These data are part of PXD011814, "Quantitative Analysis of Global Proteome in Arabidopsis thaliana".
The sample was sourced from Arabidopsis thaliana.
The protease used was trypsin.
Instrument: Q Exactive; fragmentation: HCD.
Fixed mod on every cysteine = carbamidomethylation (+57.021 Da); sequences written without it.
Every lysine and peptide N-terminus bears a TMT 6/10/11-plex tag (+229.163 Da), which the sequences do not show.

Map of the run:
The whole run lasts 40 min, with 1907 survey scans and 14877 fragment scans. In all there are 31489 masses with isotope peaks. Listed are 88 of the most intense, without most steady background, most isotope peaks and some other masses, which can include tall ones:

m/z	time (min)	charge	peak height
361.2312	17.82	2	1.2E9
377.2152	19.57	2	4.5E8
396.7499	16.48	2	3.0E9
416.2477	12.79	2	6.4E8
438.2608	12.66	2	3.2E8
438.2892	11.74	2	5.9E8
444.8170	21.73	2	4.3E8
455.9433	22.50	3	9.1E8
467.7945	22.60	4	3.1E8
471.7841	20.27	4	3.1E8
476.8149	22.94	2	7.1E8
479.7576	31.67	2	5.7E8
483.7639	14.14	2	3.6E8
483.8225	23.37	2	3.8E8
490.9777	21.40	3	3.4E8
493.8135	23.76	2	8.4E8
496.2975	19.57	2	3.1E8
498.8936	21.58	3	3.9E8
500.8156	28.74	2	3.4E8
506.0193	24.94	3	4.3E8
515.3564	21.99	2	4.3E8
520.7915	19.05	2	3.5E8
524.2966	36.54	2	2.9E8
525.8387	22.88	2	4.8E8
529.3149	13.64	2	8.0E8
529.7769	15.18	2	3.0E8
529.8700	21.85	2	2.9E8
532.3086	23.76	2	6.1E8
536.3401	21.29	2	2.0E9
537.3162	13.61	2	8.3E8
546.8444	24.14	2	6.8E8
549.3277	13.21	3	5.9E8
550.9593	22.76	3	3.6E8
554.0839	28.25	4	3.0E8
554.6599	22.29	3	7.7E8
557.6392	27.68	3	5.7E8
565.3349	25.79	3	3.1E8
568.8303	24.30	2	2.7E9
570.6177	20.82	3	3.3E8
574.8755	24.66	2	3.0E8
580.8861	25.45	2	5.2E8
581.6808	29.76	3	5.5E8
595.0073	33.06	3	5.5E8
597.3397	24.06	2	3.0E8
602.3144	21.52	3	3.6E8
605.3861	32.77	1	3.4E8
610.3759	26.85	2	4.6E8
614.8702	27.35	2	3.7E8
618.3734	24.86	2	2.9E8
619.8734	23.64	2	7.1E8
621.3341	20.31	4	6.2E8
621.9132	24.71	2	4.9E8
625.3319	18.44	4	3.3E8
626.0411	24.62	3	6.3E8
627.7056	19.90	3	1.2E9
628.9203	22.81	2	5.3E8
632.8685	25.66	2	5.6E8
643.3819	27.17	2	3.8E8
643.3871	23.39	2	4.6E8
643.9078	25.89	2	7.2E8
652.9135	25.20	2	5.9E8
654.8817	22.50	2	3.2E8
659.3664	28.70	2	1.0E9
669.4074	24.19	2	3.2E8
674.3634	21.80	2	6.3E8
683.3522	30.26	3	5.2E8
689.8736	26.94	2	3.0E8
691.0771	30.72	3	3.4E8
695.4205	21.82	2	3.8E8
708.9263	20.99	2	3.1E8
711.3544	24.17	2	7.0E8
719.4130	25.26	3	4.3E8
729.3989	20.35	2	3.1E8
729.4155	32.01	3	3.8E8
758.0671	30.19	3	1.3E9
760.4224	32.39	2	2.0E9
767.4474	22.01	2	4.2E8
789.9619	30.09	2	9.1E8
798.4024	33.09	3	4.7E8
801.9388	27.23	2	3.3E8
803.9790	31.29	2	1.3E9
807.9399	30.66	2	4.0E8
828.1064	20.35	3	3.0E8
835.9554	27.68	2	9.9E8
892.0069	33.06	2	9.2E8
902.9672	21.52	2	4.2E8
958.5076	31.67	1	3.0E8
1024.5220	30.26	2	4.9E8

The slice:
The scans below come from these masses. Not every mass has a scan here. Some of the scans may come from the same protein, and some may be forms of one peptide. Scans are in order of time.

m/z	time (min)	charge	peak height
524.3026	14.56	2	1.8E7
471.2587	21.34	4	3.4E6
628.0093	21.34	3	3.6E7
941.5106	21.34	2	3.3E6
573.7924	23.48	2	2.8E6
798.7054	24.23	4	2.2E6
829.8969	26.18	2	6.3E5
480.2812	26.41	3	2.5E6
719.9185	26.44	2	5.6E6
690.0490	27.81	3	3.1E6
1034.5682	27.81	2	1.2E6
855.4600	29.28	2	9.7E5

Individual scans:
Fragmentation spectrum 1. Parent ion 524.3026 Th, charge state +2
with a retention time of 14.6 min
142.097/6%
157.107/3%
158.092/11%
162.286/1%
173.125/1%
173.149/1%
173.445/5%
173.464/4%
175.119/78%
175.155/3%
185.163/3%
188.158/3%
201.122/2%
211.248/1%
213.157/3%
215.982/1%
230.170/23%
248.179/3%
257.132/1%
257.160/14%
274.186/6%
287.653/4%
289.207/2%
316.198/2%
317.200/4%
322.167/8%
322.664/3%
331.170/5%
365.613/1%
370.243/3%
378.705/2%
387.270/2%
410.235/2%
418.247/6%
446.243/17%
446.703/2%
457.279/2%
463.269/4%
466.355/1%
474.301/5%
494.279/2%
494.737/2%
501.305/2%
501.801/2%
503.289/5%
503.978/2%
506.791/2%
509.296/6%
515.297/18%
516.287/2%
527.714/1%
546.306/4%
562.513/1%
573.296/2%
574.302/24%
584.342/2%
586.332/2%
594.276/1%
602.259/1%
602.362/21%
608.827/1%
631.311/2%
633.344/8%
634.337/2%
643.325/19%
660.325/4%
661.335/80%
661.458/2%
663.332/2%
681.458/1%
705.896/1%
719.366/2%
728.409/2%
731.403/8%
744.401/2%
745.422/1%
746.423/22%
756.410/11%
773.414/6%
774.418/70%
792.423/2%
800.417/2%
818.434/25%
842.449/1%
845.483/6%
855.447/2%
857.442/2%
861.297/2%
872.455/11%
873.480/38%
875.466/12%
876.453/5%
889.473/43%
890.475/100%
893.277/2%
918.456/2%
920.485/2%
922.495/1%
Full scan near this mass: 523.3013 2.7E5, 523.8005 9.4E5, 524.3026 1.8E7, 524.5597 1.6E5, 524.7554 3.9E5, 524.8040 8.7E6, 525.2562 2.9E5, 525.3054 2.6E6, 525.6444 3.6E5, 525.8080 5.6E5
Marked peaks: y1 (175.119) | y2 (274.186) | y3 (387.270) | y4 (474.301) | y5 (602.362) | y6 (731.403) | b1 (317.200) | b2 (446.243) | b3 (574.302) | b4 (661.335) | b5 (774.418) | b6 (873.480) | y1-H2O (157.107) | y1-NH3 (158.092) | y2-NH3 (257.160) | y3-NH3 (370.243) | y4-NH3 (457.279) | b4-H2O (643.325) | b5-H2O (756.410) | a1 (289.207) | a2 (418.247) | a3 (546.306) | a5 (746.423) | precursor-H2O 2+ (515.297) | internal LV-CO (185.163) | internal SL (201.122) | internal LV (213.157) | whole tag (230.170)
Interpretation: SEQSLVR
Conf.: very high, 99%

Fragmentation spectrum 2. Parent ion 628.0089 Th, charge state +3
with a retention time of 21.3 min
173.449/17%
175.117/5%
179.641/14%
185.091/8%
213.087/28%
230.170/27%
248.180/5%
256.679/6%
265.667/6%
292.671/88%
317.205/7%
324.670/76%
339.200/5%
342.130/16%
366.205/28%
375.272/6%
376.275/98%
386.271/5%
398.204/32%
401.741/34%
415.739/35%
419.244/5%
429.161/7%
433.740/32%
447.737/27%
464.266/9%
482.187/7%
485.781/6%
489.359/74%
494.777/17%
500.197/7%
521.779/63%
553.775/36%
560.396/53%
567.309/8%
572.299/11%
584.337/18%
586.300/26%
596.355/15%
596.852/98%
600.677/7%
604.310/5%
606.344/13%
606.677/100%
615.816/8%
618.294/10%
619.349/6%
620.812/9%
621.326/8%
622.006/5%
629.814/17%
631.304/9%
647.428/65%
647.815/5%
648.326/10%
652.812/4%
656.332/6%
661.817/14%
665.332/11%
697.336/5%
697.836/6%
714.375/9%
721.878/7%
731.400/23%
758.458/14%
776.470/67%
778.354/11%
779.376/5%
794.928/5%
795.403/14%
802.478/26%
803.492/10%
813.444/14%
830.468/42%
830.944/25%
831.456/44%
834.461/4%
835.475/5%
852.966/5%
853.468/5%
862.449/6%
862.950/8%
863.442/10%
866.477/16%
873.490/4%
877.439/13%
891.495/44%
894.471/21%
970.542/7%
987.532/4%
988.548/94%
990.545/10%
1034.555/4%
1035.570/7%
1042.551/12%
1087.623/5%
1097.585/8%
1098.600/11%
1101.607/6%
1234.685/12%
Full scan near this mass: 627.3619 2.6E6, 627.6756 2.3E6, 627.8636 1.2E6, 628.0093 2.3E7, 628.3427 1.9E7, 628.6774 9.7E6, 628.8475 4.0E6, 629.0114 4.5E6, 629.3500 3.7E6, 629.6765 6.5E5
Marked peaks: y1 (376.275) | y2 (489.359) | y3 (560.396) | y4 (647.428) | y5 (776.470) | y6 (891.495) | y7 (988.548) | y7 2+ (494.777) | y8 (1087.623) | y9 (1234.685) | b1 (386.271) | b3 (648.326) | b3 2+ (324.670) | b4 (795.403) | b4 2+ (398.204) | b5 (894.471) | b5 2+ (447.737) | b7 2+ (553.775) | b8 2+ (618.294) | b9 2+ (661.817) | b10 2+ (697.336) | y5-H2O (758.458) | y6-H2O (873.490) | y7-H2O (970.542) | b3-CH4SO (584.337) | b3-NH3 (631.304) | b4-CH4SO (731.400) | b5-CH4SO (830.468) | b5-NH3 (877.439) | b7-CH4SO (1042.551) | b9-H2O 2+ (652.812) | a5 (866.477) | precursor-CH4SO 3+ (606.677) | precursor-H2O 3+ (622.006) | internal PD-CO (185.091) | internal PD (213.087) | internal PDE (342.130) | internal PDES (429.161) | internal PDESA (500.197) | whole tag (230.170) | b10 2+ 13C (697.836)
Interpretation: RM[+15.9949]DFVPDESAIK
Conf.: very high, 99%

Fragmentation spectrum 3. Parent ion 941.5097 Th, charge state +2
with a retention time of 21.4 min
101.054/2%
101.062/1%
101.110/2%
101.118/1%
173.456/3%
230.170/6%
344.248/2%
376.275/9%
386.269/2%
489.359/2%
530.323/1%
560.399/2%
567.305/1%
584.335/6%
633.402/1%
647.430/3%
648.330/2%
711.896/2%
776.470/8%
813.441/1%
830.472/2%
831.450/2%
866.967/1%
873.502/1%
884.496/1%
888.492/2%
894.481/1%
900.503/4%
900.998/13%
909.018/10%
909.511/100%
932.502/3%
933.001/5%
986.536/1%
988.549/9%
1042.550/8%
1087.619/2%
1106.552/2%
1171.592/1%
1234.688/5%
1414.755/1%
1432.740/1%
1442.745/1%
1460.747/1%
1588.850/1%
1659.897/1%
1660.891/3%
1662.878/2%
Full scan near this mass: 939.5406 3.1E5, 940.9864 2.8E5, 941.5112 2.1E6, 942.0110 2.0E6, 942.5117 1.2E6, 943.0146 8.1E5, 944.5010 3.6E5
Same neutral mass as scan 2, at another charge and at about the same time. The peaks in common include that scan's y1, y2, y3, y4, y5, y7, y8 and y9.
Marked peaks: y1 (376.275) | y2 (489.359) | y3 (560.399) | y4 (647.430) | y5 (776.470) | y7 (988.549) | y8 (1087.619) | y9 (1234.688) | b1 (386.269) | b3 (648.330) | b7 (1106.552) | b3-CH4SO (584.335) | b5-CH4SO (830.472) | b7-CH4SO (1042.550) | b8-CH4SO (1171.592) | b11-CH4SO (1442.745) | precursor-CH4SO 2+ (909.511) | precursor-H2O 2+ (932.502) | precursor-NH3 2+ (933.001) | whole tag (230.170)
Interpretation: RM[+15.9949]DFVPDESAIK
Conf.: very high, 99%

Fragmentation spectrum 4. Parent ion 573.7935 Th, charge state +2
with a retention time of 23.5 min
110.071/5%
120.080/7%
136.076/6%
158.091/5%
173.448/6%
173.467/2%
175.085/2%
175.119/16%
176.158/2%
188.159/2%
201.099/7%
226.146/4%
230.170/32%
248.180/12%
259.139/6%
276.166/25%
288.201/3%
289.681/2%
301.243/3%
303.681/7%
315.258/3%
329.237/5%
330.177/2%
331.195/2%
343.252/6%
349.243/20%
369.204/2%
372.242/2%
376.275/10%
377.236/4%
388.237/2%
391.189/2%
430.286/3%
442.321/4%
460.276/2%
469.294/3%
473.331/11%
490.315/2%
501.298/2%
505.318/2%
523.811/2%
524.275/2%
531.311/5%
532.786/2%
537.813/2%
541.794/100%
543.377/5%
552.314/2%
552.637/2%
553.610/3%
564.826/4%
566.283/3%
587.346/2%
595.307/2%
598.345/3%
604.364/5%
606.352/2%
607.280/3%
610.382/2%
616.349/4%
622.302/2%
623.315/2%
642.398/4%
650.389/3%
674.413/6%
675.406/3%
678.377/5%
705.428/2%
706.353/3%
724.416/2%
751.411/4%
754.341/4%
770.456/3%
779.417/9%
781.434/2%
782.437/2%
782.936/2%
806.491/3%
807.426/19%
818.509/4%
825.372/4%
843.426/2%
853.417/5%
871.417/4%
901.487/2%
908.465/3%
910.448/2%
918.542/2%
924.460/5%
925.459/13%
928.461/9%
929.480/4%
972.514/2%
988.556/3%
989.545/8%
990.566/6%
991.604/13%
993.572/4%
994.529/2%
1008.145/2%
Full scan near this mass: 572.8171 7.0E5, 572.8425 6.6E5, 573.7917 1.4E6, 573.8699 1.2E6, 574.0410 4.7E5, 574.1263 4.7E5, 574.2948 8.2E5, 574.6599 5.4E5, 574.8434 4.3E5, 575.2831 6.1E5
Marked peaks: y1 (175.119) | y2 (276.166) | y5 (623.315) | b1 (377.236) | b2 (524.275) | b3 (595.307) | b5 (871.417) | y1-NH3 (158.091) | y2-NH3 (259.139) | y6-CH4SO (706.353) | b2-CH4SO (460.276) | b3-CH4SO (531.311) | b4-CH4SO (678.377) | b5-CH4SO (807.426) | b5-H2O (853.417) | b6-CH4SO (908.465) | a1 (349.243) | a5 (843.426) | precursor-CH4SO 2+ (541.794) | imm F (120.080) | whole tag (230.170)
Interpretation: FM[+15.9949]AFETR
Conf.: high, 95%

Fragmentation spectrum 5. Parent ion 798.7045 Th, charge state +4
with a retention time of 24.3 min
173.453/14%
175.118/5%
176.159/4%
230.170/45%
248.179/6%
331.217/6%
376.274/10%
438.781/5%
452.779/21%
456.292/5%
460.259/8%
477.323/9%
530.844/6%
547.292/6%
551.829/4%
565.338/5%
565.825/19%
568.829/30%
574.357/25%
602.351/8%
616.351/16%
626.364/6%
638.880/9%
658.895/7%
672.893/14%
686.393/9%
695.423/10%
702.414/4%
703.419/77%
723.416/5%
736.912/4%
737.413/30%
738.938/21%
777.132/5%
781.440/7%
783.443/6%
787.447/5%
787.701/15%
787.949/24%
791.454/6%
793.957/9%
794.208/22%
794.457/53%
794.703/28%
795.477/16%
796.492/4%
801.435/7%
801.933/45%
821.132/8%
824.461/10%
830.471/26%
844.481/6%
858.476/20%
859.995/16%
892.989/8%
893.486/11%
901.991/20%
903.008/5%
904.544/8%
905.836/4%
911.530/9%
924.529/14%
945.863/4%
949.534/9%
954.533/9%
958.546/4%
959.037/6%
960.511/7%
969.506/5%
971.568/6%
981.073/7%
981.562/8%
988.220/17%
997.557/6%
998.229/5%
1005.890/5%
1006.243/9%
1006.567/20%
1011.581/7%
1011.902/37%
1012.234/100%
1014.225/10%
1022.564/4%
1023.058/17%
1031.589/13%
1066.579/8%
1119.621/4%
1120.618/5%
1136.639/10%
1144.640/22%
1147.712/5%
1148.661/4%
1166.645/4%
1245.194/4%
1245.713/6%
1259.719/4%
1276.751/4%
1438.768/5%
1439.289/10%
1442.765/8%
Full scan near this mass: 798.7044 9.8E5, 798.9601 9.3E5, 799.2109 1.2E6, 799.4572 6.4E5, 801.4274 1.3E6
Marked peaks: y1 (376.274) | y2 (477.323) | y4 (703.419) | y5 2+ (530.844) | y6 (1147.712) | y6 2+ (574.357) | y7 (1276.751) | y7 2+ (638.880) | y8 2+ (695.423) | y9 2+ (738.938) | y10 2+ (795.477) | y11 2+ (859.995) | y12 2+ (924.529) | y13 2+ (981.073) | y14 2+ (1031.589) | y16 2+ (1144.640) | y18 3+ (911.530) | y19 3+ (954.533) | b1 (331.217) | b2 (460.259) | b3 (547.292) | b4 (904.544) | b4 2+ (452.779) | b6 2+ (565.825) | b7 2+ (616.351) | b8 2+ (672.893) | b9 2+ (737.413) | b10 2+ (801.933) | b11 2+ (858.476) | b12 2+ (901.991) | b13 2+ (958.546) | b14 2+ (1023.058) | b15 2+ (1066.579) | b16 2+ (1245.194) | b16 3+ (830.471) | b18 3+ (905.836) | y4-NH3 (686.393) | y7-NH3 (1259.719) | b12-H2O 2+ (892.989) | b12-NH3 2+ (893.486) | b13-H2O 2+ (949.534) | precursor-H2O 4+ (794.208) | precursor-NH3 4+ (794.457) | whole tag (230.170) | precursor-NH3 4+ 13C (794.703)
Interpretation: TESKPETLEEISLESKPETK
Conf.: very high, 99%

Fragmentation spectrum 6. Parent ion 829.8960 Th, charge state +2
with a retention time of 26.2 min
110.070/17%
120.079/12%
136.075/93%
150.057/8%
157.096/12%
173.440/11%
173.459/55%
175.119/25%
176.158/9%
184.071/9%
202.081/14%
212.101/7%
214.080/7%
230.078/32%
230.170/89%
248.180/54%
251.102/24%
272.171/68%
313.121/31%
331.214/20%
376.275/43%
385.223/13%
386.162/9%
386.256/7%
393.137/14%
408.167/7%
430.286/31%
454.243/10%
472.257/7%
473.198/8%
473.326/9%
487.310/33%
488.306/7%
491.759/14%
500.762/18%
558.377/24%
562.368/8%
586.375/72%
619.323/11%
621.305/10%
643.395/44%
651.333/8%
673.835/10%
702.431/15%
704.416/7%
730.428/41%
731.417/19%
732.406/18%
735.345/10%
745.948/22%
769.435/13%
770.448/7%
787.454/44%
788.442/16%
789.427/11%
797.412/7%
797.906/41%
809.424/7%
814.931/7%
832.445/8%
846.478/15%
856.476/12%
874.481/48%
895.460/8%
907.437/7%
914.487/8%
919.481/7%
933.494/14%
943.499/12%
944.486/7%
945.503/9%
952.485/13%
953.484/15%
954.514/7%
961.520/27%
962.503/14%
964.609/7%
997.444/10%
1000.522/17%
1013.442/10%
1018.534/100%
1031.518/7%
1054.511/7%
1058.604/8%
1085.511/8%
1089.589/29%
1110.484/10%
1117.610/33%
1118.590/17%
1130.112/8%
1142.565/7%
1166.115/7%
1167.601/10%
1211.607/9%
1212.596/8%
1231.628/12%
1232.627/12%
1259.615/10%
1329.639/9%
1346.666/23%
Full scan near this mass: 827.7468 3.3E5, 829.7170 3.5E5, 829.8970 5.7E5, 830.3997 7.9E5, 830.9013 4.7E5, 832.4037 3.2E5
Marked peaks: y1 (150.057) | y2 (313.121) | b1 (331.214) | b2 (430.286) | b3 (487.310) | b4 (586.375) | b5 (643.395) | b6 (730.428) | b7 (787.454) | b8 (874.481) | b9 (961.520) | b10 (1018.534) | b11 (1117.610) | b12 (1231.628) | b13 (1346.666) | b7-H2O (769.435) | b8-H2O (856.476) | b9-H2O (943.499) | b10-H2O (1000.522) | b13-NH3 (1329.639) | a4 (558.377) | a6 (702.431) | internal GSG-H2O (184.071) | internal GSG (202.081) | internal NDY (393.137) | imm Y (136.075) | whole tag (230.170) | b12 13C (1232.627)
Interpretation: TVGVGSGSSGVNDYM
Conf.: very high, 99%

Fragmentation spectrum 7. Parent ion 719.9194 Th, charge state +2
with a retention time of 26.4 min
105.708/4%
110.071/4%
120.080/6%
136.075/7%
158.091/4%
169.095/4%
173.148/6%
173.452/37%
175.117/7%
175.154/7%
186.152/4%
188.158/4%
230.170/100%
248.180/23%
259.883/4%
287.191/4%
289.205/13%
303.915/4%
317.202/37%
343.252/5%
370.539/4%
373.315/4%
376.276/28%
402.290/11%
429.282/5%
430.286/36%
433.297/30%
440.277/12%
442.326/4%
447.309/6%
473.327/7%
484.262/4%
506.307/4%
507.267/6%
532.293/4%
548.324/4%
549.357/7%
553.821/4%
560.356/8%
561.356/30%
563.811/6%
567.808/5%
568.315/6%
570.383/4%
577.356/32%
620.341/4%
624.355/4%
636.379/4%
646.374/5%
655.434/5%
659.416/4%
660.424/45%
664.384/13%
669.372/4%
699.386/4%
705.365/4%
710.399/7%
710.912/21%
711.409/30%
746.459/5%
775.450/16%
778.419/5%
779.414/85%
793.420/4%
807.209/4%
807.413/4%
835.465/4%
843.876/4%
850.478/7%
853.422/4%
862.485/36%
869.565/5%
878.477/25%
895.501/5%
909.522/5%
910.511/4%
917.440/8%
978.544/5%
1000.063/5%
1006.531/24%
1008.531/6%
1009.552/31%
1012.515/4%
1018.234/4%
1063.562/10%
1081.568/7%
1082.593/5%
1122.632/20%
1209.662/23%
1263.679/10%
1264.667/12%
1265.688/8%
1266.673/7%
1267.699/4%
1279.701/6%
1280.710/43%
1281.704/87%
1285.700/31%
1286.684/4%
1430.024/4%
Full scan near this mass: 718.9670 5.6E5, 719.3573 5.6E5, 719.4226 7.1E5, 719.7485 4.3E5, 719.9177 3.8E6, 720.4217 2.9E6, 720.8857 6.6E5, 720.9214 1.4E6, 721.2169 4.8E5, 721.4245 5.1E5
Marked peaks: y1 (376.276) | y2 (433.297) | y3 (561.356) | y4 (660.424) | y5 (775.450) | y6 (862.485) | y7 (1009.552) | y8 (1122.632) | b1 (317.202) | b2 (430.286) | b3 (577.356) | b4 (664.384) | b5 (779.414) | b6 (878.477) | b7 (1006.531) | b8 (1063.562) | b4-H2O (646.374) | a1 (289.205) | a2 (402.290) | a3 (549.357) | a7 (978.544) | precursor-H2O 2+ (710.912) | precursor-NH3 2+ (711.409) | imm F (120.080) | whole tag (230.170)
Interpretation: SLFSDVQGK
Conf.: very high, 99%

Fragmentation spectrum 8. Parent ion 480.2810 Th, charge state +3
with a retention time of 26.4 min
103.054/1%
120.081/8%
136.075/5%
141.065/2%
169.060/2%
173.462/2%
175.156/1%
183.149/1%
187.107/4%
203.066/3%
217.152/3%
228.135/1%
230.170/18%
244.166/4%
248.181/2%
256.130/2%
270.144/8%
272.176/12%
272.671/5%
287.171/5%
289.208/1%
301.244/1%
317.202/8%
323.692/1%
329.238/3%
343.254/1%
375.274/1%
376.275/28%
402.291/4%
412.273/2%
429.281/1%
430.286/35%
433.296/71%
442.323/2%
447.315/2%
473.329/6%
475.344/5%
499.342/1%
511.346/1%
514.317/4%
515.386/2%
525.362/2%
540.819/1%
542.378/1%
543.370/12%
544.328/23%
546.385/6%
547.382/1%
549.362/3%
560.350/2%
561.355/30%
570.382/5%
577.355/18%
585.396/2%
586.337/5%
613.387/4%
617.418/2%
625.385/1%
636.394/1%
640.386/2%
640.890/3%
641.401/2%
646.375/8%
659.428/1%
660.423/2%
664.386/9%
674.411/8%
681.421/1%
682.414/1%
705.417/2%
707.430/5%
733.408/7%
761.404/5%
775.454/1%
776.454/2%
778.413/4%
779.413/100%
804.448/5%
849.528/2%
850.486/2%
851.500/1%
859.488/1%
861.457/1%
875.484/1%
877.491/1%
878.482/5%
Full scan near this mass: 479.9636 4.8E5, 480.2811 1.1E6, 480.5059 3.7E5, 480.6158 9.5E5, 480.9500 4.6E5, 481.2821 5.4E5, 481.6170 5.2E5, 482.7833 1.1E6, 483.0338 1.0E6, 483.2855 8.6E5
Same neutral mass as scan 7, at another charge and at about the same time. The peaks in common include that scan's b4, b5, b6, y1, y2, y3, y4 and y5.
Marked peaks: y1 (376.275) | y2 (433.296) | y2 2+ (217.152) | y3 (561.355) | y4 (660.423) | y5 (775.454) | b1 (317.202) | b2 (430.286) | b3 (577.355) | b4 (664.386) | b5 (779.413) | b6 (878.482) | y3-NH3 (544.328) | y3-NH3 2+ (272.671) | b2-H2O (412.273) | b4-H2O (646.375) | b5-H2O (761.404) | a1 (289.208) | a2 (402.291) | a3 (549.362) | a4 (636.394) | a6 (850.486) | internal SD (203.066) | internal VQ (228.135) | imm F (120.081) | whole tag (230.170)
Interpretation: SLFSDVQGK
Conf.: very high, 99%

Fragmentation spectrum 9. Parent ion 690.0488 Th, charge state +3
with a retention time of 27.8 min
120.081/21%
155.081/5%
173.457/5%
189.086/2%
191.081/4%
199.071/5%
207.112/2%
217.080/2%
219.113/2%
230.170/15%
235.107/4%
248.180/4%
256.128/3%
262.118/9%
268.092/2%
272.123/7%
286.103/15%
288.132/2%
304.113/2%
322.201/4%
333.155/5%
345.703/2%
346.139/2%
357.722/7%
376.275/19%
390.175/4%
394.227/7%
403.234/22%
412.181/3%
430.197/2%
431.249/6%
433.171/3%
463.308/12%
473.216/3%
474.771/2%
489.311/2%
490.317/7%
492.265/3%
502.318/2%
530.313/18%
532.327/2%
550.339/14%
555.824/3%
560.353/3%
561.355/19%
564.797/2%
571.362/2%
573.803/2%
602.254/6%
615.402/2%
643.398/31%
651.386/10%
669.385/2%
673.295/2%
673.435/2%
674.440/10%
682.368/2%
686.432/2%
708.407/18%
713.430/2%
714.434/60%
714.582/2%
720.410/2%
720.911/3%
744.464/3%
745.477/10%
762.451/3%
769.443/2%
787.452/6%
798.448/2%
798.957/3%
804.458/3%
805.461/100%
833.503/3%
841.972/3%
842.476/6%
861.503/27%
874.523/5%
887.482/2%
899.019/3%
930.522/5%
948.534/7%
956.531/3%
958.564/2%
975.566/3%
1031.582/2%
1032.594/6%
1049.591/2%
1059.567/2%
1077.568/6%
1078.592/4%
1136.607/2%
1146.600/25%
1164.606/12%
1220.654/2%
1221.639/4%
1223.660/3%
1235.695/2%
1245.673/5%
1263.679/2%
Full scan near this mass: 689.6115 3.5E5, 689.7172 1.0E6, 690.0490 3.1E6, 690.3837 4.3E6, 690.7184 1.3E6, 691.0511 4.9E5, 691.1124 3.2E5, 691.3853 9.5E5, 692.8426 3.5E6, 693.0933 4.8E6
Marked peaks: y1 (376.275) | y2 (463.308) | y3 (550.339) | y4 (651.386) | y5 (708.407) | y6 (805.461) | y6 2+ (403.234) | b2 (431.249) | b3 (530.313) | b4 (643.398) | b5 (714.434) | b6 (861.503) | b7 (948.534) | b8 (1077.568) | b9 (1164.606) | b10 (1263.679) | y3-H2O (532.327) | y5-H2O 2+ (345.703) | y6-H2O (787.452) | y6-H2O 2+ (394.227) | b7-H2O (930.522) | b8-H2O (1059.567) | b9-H2O (1146.600) | b10-H2O (1245.673) | a3 (502.318) | a4 (615.402) | a6 (833.503) | a9 (1136.607) | internal PG (155.081) | internal TS (189.086) | internal SE-H2O (199.071) | internal FS-CO (207.112) | internal SE (217.080) | internal AF (219.113) | internal FS (235.107) | internal PGT (256.128) | internal SES-H2O (286.103) | internal SES (304.113) | imm F (120.081) | whole tag (230.170)
Interpretation: NSVLAFSESVPGTSSK
Conf.: very high, 99%

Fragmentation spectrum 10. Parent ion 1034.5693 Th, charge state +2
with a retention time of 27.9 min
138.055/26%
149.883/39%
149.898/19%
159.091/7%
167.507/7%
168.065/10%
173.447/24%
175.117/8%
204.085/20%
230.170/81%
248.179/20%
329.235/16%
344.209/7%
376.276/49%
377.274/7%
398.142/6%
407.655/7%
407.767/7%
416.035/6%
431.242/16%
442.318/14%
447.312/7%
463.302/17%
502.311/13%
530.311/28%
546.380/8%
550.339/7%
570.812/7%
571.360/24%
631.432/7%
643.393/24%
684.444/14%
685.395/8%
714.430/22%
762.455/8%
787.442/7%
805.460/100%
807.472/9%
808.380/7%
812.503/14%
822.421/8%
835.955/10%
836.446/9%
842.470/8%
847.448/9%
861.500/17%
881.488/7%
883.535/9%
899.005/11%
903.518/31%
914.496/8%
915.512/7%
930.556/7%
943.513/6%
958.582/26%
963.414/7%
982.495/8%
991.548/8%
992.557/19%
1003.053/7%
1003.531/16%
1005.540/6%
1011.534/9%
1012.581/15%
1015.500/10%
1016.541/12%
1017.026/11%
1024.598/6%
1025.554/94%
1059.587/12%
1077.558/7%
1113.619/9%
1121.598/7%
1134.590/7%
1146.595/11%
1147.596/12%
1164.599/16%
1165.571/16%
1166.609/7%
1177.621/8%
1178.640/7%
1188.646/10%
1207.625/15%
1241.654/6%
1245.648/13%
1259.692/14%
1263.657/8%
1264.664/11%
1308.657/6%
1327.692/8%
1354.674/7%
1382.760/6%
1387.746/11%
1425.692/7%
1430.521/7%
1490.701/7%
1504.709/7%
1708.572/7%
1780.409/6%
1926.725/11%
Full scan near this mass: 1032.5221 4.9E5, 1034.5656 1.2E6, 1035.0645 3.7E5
Same neutral mass as scan 9, in a different charge state and at about the same time. The peaks in common include scan 9's b6, b8, b9, b10, y1, y2, y3 and y6.
Marked peaks: y1 (376.276) | y2 (463.302) | y3 (550.339) | y6 (805.460) | y8 (991.548) | y10 (1207.625) | y11 (1354.674) | b1 (344.209) | b2 (431.242) | b3 (530.311) | b4 (643.393) | b5 (714.430) | b6 (861.500) | b8 (1077.558) | b9 (1164.599) | b10 (1263.657) | y6-H2O (787.442) | b8-H2O (1059.587) | b9-H2O (1146.595) | b9-NH3 (1147.596) | b10-H2O (1245.648) | a3 (502.311) | precursor-H2O 2+ (1025.554) | whole tag (230.170) | b10 13C (1264.664)
Interpretation: NSVLAFSESVPGTSSK
Conf.: very high, 99%

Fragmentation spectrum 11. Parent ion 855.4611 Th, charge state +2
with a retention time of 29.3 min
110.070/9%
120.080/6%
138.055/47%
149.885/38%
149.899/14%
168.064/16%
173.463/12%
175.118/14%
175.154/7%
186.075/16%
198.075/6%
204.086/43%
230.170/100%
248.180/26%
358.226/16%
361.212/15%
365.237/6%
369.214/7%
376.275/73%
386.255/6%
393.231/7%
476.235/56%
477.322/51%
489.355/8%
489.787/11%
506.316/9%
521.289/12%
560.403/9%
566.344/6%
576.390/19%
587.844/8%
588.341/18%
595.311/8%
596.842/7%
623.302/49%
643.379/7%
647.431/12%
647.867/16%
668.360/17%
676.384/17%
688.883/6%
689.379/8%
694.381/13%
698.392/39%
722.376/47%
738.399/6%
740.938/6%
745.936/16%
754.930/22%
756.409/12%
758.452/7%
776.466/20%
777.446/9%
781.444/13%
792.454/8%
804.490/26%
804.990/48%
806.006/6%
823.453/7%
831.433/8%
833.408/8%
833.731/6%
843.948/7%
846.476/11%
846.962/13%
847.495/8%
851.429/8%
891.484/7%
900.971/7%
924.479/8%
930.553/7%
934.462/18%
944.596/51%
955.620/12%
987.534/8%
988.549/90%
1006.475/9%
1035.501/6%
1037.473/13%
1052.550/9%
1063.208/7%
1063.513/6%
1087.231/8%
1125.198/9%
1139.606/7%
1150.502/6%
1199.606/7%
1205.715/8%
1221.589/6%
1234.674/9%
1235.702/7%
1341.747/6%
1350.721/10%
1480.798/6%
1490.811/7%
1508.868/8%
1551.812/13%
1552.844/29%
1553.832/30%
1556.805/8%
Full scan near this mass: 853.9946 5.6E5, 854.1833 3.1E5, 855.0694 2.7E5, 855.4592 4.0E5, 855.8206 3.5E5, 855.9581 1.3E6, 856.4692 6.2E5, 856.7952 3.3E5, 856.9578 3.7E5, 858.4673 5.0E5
Against scan 3, the neutral mass is about 172.10 Da lighter. The peaks in common include scan 3's y1, y2, y3, y4, y5, y7 and y9. Shifted by that mass: scan 3's b3 to 476.235 (b2 here), b7 to 934.462 (b6 here).
Marked peaks: y1 (376.275) | y2 (489.355) | y3 (560.403) | y4 (647.431) | y5 (776.466) | y6 (891.484) | y7 (988.549) | y9 (1234.674) | b1 (361.212) | b2 (476.235) | b3 (623.302) | b4 (722.376) | b6 (934.462) | b7 (1063.513) | b9 (1221.589) | y5-H2O (758.452) | a3 (595.311) | a4 (694.381) | a7 (1035.501) | precursor-NH3 2+ (846.962) | imm F (120.080) | whole tag (230.170)
Interpretation: MDFVPDESAIK
Conf.: very high, 99%

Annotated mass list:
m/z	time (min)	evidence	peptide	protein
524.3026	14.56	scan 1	SEQSLVR	SRF7 (or a close relative)
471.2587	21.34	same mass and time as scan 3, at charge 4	RM[+15.9949]DFVPDESAIK	RPS17A (or a close relative)
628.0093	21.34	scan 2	RM[+15.9949]DFVPDESAIK	RPS17A (or a close relative)
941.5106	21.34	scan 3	RM[+15.9949]DFVPDESAIK	RPS17A (or a close relative)
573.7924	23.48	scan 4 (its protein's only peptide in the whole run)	FM[+15.9949]AFETR	B''ALPHA (or a close relative) (rests on one peptide)
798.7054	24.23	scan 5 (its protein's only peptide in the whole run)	TESKPETLEEISLESKPETK	CPK1 (rests on one peptide)
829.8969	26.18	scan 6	TVGVGSGSSGVNDYM	SRF7
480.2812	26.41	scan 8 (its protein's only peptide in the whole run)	SLFSDVQGK	GOS12 (rests on one peptide)
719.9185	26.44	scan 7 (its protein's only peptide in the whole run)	SLFSDVQGK	GOS12 (rests on one peptide)
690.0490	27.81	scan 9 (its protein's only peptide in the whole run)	NSVLAFSESVPGTSSK	HIR2 (rests on one peptide)
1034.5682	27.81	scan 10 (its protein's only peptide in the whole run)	NSVLAFSESVPGTSSK	HIR2 (rests on one peptide)
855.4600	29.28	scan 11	MDFVPDESAIK	RPS17A (or a close relative)

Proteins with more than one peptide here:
- Scans 1 and 6: 2 peptides of Protein STRUBBELIG-RECEPTOR FAMILY 7 (SRF7, Q9LUL4). These scans cover residues 627-633 and 703-717 of its 717 residues. 1 of the peptides could also come from a close relative.
- Scans 2, 3 and 11: 2 peptides of Small ribosomal subunit protein eS17z (RPS17A, P49205). These scans cover residues 81-92 of its 141 residues. Each could also come from a close relative.